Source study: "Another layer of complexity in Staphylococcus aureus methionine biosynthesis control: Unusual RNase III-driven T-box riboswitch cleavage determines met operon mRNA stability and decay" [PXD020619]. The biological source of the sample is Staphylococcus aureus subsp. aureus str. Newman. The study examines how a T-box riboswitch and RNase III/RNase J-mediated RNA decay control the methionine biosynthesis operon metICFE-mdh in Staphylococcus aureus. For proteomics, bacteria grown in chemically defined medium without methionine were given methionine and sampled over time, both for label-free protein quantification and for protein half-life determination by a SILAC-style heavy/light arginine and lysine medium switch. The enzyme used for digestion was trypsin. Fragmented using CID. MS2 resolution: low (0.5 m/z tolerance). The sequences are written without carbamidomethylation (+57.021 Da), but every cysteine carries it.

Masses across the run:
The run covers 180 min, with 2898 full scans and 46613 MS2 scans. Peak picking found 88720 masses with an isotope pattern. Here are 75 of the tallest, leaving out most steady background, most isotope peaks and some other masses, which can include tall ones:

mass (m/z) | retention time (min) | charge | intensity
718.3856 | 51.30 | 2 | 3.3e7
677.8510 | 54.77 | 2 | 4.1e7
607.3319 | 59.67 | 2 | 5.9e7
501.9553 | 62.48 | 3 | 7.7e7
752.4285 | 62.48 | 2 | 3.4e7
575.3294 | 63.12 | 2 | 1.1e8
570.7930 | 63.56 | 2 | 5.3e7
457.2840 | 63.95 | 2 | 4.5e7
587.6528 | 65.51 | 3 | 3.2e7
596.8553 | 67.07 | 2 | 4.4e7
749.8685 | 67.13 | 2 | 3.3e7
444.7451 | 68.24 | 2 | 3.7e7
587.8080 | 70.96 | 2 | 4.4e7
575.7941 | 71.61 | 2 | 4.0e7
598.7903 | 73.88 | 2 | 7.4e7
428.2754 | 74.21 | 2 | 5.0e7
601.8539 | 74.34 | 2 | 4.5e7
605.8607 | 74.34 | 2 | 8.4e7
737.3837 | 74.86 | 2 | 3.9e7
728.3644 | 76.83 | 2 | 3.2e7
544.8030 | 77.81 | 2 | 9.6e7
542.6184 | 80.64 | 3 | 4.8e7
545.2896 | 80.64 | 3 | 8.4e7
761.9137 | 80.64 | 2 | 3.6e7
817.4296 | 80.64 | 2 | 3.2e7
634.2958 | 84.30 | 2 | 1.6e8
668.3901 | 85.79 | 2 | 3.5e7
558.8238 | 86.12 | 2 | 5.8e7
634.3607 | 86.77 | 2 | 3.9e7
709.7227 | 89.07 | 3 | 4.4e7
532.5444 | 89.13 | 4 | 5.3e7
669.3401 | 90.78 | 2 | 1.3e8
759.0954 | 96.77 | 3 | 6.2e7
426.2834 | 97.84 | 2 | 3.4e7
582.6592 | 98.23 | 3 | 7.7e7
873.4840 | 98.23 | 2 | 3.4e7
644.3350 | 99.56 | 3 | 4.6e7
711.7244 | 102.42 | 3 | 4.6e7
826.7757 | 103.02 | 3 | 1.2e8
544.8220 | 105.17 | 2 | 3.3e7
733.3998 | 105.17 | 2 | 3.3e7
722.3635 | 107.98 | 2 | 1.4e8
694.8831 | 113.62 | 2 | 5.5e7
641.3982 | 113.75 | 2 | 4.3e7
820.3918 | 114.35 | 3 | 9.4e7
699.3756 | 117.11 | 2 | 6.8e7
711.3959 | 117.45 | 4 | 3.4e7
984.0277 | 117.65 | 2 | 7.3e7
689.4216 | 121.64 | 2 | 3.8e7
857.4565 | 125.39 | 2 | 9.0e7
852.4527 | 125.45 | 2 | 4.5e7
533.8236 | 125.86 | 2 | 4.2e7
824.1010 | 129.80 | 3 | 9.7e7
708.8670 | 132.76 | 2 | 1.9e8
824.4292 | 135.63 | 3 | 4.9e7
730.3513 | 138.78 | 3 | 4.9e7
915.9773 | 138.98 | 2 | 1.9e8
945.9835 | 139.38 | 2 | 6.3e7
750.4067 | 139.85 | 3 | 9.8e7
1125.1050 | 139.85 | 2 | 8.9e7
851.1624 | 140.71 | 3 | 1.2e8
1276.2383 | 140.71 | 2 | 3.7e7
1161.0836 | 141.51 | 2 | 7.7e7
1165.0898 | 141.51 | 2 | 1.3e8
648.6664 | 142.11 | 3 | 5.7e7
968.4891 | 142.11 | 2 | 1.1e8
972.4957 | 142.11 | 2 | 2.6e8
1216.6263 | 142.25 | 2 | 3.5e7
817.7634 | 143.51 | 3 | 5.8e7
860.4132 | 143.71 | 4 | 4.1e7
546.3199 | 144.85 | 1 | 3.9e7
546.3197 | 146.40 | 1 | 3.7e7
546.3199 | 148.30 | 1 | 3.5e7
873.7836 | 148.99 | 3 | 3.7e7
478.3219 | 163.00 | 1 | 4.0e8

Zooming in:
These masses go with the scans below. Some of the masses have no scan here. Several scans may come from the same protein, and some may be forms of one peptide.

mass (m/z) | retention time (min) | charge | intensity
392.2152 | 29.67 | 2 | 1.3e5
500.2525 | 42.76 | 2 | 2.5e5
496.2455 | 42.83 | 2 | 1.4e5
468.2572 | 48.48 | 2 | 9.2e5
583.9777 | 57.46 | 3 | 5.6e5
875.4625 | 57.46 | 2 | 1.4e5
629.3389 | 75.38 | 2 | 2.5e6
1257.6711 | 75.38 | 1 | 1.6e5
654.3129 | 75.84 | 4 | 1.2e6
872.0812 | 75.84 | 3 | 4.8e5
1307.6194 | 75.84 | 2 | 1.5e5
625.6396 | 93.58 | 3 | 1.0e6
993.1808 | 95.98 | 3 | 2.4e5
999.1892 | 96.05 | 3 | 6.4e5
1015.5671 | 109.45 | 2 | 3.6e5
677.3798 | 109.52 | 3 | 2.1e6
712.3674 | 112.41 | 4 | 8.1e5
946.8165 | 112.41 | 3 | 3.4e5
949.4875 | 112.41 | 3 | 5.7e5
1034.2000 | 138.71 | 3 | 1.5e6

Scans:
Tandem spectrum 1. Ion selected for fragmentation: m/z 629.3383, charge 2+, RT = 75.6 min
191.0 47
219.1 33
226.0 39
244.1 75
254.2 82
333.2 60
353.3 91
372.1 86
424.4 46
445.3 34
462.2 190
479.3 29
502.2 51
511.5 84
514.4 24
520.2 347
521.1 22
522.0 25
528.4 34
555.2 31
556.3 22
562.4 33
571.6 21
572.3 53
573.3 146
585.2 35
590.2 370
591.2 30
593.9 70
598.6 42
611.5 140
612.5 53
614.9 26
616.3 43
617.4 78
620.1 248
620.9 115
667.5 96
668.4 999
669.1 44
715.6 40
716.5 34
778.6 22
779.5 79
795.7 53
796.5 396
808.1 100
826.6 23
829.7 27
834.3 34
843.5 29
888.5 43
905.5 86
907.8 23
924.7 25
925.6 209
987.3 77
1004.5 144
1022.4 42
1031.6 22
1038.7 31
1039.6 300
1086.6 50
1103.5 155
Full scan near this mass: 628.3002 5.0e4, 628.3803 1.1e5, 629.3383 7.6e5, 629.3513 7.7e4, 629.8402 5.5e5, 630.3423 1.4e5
Call: AFNEQPFAVVK(+8) (99%)
Source protein: Bifunctional autolysin (atl, P0C5Z8)
Assignments:
668.4: y6+
796.5: y7+
590.2: b5+
520.2: y9++
1039.6: y9+
620.1: p-H2O++
925.6: y8+
462.2: b4+
1103.5: b10+
573.3: b5-NH3+
1004.5: b9+
353.3: y3+
905.5: b8+
511.5: y9-H2O++
254.2: y2+
779.5: y7-NH3+
593.9: y10++
333.2: b3+
572.3: b5-H2O+
1086.6: b10-NH3+
424.4: y4+
888.5: b8-NH3+
834.3: b7+
445.3: b4-NH3+
219.1: b2+
591.2: b5+ isotope

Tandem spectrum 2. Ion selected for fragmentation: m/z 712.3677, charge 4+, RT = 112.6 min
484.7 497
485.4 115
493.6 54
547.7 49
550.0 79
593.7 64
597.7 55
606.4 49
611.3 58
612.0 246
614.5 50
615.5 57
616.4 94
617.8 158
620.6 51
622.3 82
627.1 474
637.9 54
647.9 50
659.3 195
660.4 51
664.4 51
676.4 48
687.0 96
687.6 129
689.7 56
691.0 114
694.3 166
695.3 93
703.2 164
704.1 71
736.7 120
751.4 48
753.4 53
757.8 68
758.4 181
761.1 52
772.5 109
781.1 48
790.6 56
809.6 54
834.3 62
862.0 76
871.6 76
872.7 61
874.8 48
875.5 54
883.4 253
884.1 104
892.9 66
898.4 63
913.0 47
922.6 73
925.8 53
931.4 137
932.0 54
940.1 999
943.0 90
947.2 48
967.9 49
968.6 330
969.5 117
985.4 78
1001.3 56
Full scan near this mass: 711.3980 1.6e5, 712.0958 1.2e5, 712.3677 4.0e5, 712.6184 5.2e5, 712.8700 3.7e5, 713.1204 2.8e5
Call: AHGNETYVLLNNTSHNIPLGWFNVK(+8) (99%)
Source protein: Bifunctional autolysin (atl, P0C5Z8)
Assignments:
940.1: b17++
484.7: y8++
627.1: b17+++
968.6: y8+
883.4: b16++
659.3: y17+++ or b18+++
758.4: y6+
969.5: y8+ isotope
985.4: b9+
871.6: y7+

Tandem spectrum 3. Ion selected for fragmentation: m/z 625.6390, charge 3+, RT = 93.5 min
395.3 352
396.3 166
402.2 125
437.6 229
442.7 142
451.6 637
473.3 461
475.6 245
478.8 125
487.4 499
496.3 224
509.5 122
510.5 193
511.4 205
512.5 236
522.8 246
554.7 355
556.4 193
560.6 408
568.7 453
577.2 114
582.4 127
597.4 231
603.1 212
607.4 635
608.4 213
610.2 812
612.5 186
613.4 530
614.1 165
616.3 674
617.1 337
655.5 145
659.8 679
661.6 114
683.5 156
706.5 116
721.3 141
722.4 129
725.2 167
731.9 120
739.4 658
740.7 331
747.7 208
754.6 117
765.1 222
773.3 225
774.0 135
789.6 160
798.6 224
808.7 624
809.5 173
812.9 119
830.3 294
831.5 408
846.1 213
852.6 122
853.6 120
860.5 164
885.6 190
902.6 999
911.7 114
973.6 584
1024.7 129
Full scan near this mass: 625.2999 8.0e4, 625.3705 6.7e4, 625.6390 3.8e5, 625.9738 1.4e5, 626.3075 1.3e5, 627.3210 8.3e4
Call: YHNVFGIAAYDNDPLR(+10) (99%)
Source protein: Bifunctional autolysin (atl, P0C5Z8)
Assignments:
902.6: y7+ or b8+
739.4: y6+
973.6: y8+ or b9+
487.4: y8++ or b9++
831.5: b7+
395.3: y3+
522.8: y9++
496.3: b4-H2O+
846.1: b15++
510.5: y4+
789.6: b14++
683.5: b12++

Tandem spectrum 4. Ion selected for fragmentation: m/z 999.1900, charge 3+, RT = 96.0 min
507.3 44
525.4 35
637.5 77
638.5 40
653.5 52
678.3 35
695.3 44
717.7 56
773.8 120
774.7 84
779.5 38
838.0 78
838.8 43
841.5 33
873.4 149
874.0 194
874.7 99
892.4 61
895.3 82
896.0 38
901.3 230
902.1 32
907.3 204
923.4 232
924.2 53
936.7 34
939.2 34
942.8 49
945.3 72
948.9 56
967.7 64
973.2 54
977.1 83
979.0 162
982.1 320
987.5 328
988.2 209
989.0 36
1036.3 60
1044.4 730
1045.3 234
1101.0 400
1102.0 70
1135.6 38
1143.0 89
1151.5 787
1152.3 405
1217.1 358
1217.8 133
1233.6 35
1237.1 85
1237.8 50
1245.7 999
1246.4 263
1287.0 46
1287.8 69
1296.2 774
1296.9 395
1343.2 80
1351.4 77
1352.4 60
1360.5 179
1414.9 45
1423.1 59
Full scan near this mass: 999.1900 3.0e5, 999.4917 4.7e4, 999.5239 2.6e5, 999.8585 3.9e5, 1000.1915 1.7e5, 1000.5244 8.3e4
Call: YNQTGMTLNQVAQIQAGLQYK(+8)PQVQR(+10) (50%); YNQTGMTLNQVAQLQAGLQYK(+8)PQVQR(+10) (50%)
The sequence fits with Ile and with Leu.
Source protein: Bifunctional autolysin (atl, P0C5Z8)
Assignments (first sequence):
1245.7: y22++
1151.5: b10+ or y20++
1296.2: y23++
1044.4: y18++
1101.0: y19++
1217.1: y21++
987.5: y17++
923.4: y16++
907.3: y24+++
873.4: y15++
1217.8: y10-NH3+
773.8: y13++ or y6+
838.0: y14++
637.5: y5+
892.4: b8-NH3+
653.5: y11++
507.3: b4+
695.3: b6+
638.5: y5+ isotope
678.3: b6-NH3+
1233.6: b11-NH3+
936.7: y7+

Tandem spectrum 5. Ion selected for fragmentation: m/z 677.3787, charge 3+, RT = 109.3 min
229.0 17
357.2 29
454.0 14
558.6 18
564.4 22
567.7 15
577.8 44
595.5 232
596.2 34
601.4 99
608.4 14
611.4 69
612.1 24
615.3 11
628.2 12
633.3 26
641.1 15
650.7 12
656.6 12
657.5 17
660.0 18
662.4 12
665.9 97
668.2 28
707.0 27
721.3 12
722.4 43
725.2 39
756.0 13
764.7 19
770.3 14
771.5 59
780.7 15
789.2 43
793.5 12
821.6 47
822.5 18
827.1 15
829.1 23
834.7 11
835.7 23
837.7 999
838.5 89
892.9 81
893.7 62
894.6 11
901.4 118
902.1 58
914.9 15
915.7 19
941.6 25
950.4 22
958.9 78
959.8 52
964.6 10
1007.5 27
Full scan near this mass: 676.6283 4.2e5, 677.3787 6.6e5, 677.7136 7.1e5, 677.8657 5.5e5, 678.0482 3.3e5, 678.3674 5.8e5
Call: LDQPQNISIDK(+8)INQFLK(+8) (99%)
Source protein: Bifunctional autolysin (atl, P0C5Z8)
Assignments:
837.7: y14++
595.5: y15-H2O+++
901.4: y15++
601.4: y15+++
892.9: y15-NH3++ or y15-H2O++
958.9: y16++
611.4: y10++
789.2: y13++
725.2: y12++
357.2: b3+
564.4: b5-H2O+

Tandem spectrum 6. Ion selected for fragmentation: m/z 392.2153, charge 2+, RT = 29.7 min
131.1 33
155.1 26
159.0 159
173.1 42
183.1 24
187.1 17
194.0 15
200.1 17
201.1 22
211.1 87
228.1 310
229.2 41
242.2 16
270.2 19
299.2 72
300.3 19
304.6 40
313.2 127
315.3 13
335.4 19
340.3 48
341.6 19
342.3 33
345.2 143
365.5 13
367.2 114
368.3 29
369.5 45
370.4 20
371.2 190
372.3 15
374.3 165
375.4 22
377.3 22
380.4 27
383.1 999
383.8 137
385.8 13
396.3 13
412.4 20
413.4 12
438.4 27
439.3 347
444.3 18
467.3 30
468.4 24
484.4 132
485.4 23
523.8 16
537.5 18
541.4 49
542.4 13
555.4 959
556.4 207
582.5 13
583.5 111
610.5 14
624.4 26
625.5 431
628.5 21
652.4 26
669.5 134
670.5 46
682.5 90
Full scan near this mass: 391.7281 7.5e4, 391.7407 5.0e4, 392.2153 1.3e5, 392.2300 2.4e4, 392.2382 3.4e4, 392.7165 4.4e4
Call: TGWVNAK(+8) (98%)
Source protein: Bifunctional autolysin (atl, P0C5Z8)
Assignments:
383.1: p-H2O++
625.5: y5+
439.3: y4+
345.2: b3+
313.2: y5++
682.5: y6+
340.3: y3+
131.1: a2+
155.1: y1+

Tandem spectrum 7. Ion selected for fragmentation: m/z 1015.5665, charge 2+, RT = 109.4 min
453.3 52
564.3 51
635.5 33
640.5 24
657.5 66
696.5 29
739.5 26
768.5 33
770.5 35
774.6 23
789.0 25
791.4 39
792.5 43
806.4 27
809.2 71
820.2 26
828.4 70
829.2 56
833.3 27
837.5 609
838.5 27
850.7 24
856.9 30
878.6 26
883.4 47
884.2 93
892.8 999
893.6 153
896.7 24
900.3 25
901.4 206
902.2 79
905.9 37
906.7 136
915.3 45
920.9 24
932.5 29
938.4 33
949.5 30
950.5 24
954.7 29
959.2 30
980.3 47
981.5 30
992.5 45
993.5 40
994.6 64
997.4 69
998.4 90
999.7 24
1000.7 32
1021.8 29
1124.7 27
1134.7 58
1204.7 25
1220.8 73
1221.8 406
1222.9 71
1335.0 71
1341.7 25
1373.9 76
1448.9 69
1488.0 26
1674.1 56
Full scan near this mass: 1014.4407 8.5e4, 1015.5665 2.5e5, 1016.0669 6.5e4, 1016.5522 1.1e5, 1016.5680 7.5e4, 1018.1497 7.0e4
The same neutral mass as scan 5, at another charge and at about the same time. The peaks in common include scan 5's y13++, y14++, y15++ and y16++.
Call: LDQPQNISIDK(+8)INQFLK(+8) (99%)
Source protein: Bifunctional autolysin (atl, P0C5Z8)
Assignments:
892.8: y15-H2O++
837.5: y14++
1221.8: y10+
901.4: y15++
906.7: y7+
1373.9: b12+
1335.0: y11+
1222.9: y10+ isotope
1448.9: y12+
657.5: y5+
1134.7: y9+
1674.1: y14+
564.3: b5-H2O+
992.5: b9-NH3+
792.5: b7-NH3+
791.4: b7-H2O+
770.5: y6+
959.2: y16++
1021.8: y8+
696.5: b6+
1124.7: b10+
1488.0: b13+
878.6: b8-H2O+
789.0: y13++
1204.7: y10-NH3+
896.7: b8+
640.5: y5-NH3+

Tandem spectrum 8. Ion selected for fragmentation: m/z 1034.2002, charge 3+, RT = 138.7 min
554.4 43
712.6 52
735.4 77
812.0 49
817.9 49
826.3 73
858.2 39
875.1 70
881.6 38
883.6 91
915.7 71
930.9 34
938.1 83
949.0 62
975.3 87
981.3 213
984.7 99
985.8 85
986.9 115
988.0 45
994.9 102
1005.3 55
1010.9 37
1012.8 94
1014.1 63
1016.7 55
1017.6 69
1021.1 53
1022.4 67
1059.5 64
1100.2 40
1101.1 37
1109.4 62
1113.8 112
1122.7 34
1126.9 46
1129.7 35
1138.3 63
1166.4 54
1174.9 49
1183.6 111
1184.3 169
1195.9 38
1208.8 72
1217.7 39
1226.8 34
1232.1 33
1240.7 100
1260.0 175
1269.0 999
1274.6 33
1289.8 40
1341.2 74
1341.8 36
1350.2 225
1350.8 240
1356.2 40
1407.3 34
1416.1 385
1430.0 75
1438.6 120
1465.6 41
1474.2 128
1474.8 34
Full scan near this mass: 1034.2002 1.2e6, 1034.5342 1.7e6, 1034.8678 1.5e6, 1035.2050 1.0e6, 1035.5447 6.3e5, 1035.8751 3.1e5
Call: AAQMYGINEVYLISHALLETGNGTSQLAK(+8) (99%)
Source protein: Bifunctional autolysin (atl, P0C5Z8)
Assignments:
1269.0: y24++
1416.1: y26++
1350.2: y25++
1260.0: y24-H2O++
1474.2: b28++
1438.6: b27++
986.9: y27+++
1113.8: y11+
1183.6: y22++
994.9: b18++
1240.7: b11+
984.7: y10+
1012.8: y19++
883.6: y9+
938.1: b17++
735.4: b7+
1208.8: y12-H2O+
1138.3: b21++
712.6: y7+
817.9: y16++
1126.9: y21++
554.4: y5+
881.6: b16++
1226.8: y12+

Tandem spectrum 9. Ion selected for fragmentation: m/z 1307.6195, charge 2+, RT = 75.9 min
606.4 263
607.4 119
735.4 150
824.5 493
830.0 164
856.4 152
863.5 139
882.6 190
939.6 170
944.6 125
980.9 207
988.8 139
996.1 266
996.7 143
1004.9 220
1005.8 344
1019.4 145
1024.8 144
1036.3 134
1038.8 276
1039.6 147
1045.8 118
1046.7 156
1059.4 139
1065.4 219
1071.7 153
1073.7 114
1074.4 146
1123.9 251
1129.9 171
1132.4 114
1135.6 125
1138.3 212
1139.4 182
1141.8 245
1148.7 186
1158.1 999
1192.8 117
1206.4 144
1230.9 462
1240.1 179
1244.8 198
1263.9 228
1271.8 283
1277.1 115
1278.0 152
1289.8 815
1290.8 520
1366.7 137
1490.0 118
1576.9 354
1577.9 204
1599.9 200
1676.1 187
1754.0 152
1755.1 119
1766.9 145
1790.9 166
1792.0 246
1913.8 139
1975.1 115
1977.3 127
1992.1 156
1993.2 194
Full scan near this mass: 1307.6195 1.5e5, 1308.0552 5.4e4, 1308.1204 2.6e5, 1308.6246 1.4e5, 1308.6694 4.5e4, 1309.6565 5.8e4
Call: WNPAHPGTHQYATDVDWANINAK(+8) (99%)
Source protein: Bifunctional autolysin (atl, P0C5Z8)
Assignments:
1158.1: y21++
1289.8: b11+
1290.8: b11+ isotope
824.5: y7+
1230.9: b22++
1576.9: b14+
1271.8: b11-H2O+
1038.8: y9+
606.4: b5+
1138.3: b20++
1577.9: b14+ isotope
1599.9: y14-NH3+
1993.2: y18-NH3+ isotope
1676.1: b15+
939.6: y8+
1790.9: b16+
1992.1: y18-NH3+
1754.0: y15+
1039.6: y9+ isotope
1024.8: b18++
607.4: b5+ isotope
1755.1: y15+ isotope
1073.7: y19++

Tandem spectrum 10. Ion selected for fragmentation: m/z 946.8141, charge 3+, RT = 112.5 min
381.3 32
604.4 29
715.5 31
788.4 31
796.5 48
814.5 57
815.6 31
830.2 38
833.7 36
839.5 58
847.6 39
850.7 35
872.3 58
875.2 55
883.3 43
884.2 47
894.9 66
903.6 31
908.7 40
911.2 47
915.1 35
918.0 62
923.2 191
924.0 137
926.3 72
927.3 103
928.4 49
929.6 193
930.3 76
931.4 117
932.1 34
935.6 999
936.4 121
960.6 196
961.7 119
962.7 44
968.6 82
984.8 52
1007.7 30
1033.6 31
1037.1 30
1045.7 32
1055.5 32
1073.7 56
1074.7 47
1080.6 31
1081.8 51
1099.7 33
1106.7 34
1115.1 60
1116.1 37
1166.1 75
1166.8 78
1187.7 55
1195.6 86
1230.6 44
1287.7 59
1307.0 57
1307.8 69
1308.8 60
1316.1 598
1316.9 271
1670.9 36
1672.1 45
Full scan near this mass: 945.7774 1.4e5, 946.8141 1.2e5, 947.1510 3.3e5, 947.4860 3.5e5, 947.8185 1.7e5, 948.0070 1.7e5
Call: AHGNETYVLLNNTSHNIPLGWFNVK (99%)
Source protein: Bifunctional autolysin (atl, P0C5Z8)
Assignments:
1316.1: y23++
960.6: y8+
923.2: y24+++
961.7: y8+ isotope
931.4: b17-H2O++ or b17-NH3++
927.3: y16++
1195.6: b11-NH3+
968.6: b9-NH3+
1166.8: b21++
1115.1: y19++
872.3: b8+
1187.7: y10+
883.3: b16++
1080.6: b10-H2O+
1033.6: y18++

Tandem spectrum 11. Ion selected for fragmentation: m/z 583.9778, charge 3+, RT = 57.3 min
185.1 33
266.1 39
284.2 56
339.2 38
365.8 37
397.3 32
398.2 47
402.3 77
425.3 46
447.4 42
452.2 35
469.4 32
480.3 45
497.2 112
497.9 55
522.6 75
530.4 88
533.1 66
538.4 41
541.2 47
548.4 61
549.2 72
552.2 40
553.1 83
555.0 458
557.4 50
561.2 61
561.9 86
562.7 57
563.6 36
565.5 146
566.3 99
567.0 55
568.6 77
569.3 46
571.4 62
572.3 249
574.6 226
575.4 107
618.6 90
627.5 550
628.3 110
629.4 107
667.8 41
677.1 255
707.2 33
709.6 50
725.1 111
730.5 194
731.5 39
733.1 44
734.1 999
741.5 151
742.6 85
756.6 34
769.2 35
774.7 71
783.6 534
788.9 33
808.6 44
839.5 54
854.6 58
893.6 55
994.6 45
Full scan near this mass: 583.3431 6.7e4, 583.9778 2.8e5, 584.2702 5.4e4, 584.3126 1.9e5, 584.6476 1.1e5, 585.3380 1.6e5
Call: SPVNVMQTYTVKPGTK (99%)
Source protein: Bifunctional autolysin (atl, P0C5Z8)
Assignments:
734.1: y13++
627.5: y11++
783.6: y14++
555.0: y15+++
677.1: y12++
730.5: y7+
497.2: b5+
725.1: y13-H2O++
629.4: y6+
618.6: y11-H2O++
530.4: y5+
561.9: y10++
402.3: y4+
284.2: b3+
893.6: y8+
398.2: b4+
480.3: b5-NH3+
994.6: y9+
447.4: y8++
731.5: y7+ isotope
266.1: b3-H2O+
185.1: b2+

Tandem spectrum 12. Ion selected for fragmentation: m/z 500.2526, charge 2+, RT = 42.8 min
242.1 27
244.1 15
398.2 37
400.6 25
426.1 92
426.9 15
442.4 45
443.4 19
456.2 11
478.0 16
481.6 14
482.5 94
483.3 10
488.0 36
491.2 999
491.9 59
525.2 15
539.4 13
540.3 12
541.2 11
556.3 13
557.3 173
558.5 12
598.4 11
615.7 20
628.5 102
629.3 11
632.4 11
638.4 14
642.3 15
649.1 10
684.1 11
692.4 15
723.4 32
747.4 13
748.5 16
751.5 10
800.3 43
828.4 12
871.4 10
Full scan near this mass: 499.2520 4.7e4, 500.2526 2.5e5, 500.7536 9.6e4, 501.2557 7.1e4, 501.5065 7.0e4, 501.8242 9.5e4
Call: QAGWDTVSK(+8) (99%)
Source protein: Bifunctional autolysin (atl, P0C5Z8)
Assignments:
491.2: p-H2O++
557.3: y5+
426.1: b4-NH3+
442.4: y4+
800.3: y7+
242.1: y2+
400.6: y7++
558.5: y5+ isotope

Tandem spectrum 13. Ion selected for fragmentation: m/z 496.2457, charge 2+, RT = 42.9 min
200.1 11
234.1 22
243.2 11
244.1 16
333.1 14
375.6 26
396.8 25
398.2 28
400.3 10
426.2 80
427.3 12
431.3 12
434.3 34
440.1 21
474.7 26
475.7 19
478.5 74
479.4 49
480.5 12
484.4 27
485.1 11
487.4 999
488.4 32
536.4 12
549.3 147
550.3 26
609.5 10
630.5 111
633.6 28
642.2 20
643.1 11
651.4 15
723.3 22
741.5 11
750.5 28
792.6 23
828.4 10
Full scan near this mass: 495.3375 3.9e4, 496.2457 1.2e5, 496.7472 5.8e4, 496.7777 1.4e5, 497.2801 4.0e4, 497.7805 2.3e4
Against scan 12, this peptide measures about 8.01 Da lighter. Shifted by that mass, divided by the ion's charge: scan 12's y2+ to 234.1, y4+ to 434.3, y5+ to 549.3, y7++ to 396.8.
Call: QAGWDTVSK (99%)
Source protein: Bifunctional autolysin (atl, P0C5Z8)
Assignments:
487.4: p-H2O++
549.3: y5+
426.2: b4-NH3+
434.3: y4+
550.3: y5+ isotope
396.8: y7++
234.1: y2+
427.3: b4-NH3+ isotope

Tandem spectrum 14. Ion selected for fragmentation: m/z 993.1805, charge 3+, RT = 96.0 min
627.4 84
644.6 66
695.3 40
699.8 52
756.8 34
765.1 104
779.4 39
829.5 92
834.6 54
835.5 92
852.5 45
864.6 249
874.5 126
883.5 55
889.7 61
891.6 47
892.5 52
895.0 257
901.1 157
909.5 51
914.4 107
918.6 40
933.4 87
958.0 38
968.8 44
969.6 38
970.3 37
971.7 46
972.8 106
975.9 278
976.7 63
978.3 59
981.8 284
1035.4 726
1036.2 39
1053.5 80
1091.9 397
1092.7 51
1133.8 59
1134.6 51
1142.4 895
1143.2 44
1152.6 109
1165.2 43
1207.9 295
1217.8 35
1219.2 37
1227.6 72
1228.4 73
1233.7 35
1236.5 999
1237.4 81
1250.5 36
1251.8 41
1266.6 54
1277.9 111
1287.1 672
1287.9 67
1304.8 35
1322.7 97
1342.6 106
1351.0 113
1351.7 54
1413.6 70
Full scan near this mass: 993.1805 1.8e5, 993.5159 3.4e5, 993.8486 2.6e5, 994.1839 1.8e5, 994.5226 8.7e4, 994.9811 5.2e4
Call: YNQTGMTLNQVAQIQAGLQYKPQVQR (50%); YNQTGMTLNQVAQLQAGLQYKPQVQR (50%)
The sequence fits with Ile and with Leu.
Source protein: Bifunctional autolysin (atl, P0C5Z8)
Assignments (first sequence):
1236.5: y22++
1142.4: y20++
1035.4: y18++
1287.1: y23++
1091.9: y19++
1207.9: y21++
864.6: y15++
901.1: b17-H2O++ or y24+++
1351.0: y24++
914.4: y16++
765.1: y13++
627.4: y5+
978.3: y17++
909.5: b8+
695.3: b6+
918.6: y7+
779.4: b7-NH3+
1250.5: b11+

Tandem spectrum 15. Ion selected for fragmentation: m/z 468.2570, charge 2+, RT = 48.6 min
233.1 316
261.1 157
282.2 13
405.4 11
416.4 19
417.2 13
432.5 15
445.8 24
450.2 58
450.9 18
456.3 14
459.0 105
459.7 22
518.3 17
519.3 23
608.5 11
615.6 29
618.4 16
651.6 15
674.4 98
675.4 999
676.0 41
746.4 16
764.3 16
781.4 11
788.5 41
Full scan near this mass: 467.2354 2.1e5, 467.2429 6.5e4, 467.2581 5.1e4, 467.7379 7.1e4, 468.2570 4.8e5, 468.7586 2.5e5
Call: FIGNSYVK(+8) (99%)
Source protein: Bifunctional autolysin (atl, P0C5Z8)
Assignments:
675.4: y6+
233.1: a2+
261.1: b2+
459.0: p-H2O++
788.5: y7+
519.3: b5+
781.4: b7+

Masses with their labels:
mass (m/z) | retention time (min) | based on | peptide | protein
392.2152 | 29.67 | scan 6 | TGWVNAK(+8) | atl
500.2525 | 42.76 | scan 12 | QAGWDTVSK(+8) | atl
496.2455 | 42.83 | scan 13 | QAGWDTVSK | atl
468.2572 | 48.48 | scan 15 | FIGNSYVK(+8) | atl
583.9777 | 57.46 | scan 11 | SPVNVMQTYTVKPGTK | atl
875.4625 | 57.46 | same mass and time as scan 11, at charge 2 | SPVNVMQTYTVKPGTK | atl
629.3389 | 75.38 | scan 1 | AFNEQPFAVVK(+8) | atl
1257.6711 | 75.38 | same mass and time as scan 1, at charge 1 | AFNEQPFAVVK(+8) | atl
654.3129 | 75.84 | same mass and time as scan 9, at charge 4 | WNPAHPGTHQYATDVDWANINAK(+8) | atl
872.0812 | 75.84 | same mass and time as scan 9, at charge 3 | WNPAHPGTHQYATDVDWANINAK(+8) | atl
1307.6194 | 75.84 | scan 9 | WNPAHPGTHQYATDVDWANINAK(+8) | atl
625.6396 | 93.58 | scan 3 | YHNVFGIAAYDNDPLR(+10) | atl
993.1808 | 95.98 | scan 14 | YNQTGMTLNQVAQIQAGLQYKPQVQR (I or L uncertain) | atl
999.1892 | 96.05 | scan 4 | YNQTGMTLNQVAQIQAGLQYK(+8)PQVQR(+10) (I or L uncertain) | atl
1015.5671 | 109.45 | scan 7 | LDQPQNISIDK(+8)INQFLK(+8) | atl
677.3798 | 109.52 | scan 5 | LDQPQNISIDK(+8)INQFLK(+8) | atl
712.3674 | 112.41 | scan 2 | AHGNETYVLLNNTSHNIPLGWFNVK(+8) | atl
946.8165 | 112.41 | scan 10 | AHGNETYVLLNNTSHNIPLGWFNVK | atl
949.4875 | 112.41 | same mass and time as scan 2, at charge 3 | AHGNETYVLLNNTSHNIPLGWFNVK(+8) | atl
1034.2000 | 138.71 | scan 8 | AAQMYGINEVYLISHALLETGNGTSQLAK(+8) | atl

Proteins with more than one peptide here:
- Scans 1, 2, 3, 4, 5, 6, 7, 8, 9, 10, 11, 12, 13, 14 and 15: 11 peptides of Bifunctional autolysin (atl, P0C5Z8). These scans cover residues 687-702, 827-851, 922-928, 974-984, 1018-1043, 1078-1094, 1109-1137, 1154-1169, 1177-1185, 1193-1200 and 1211-1233 of its 1255 residues.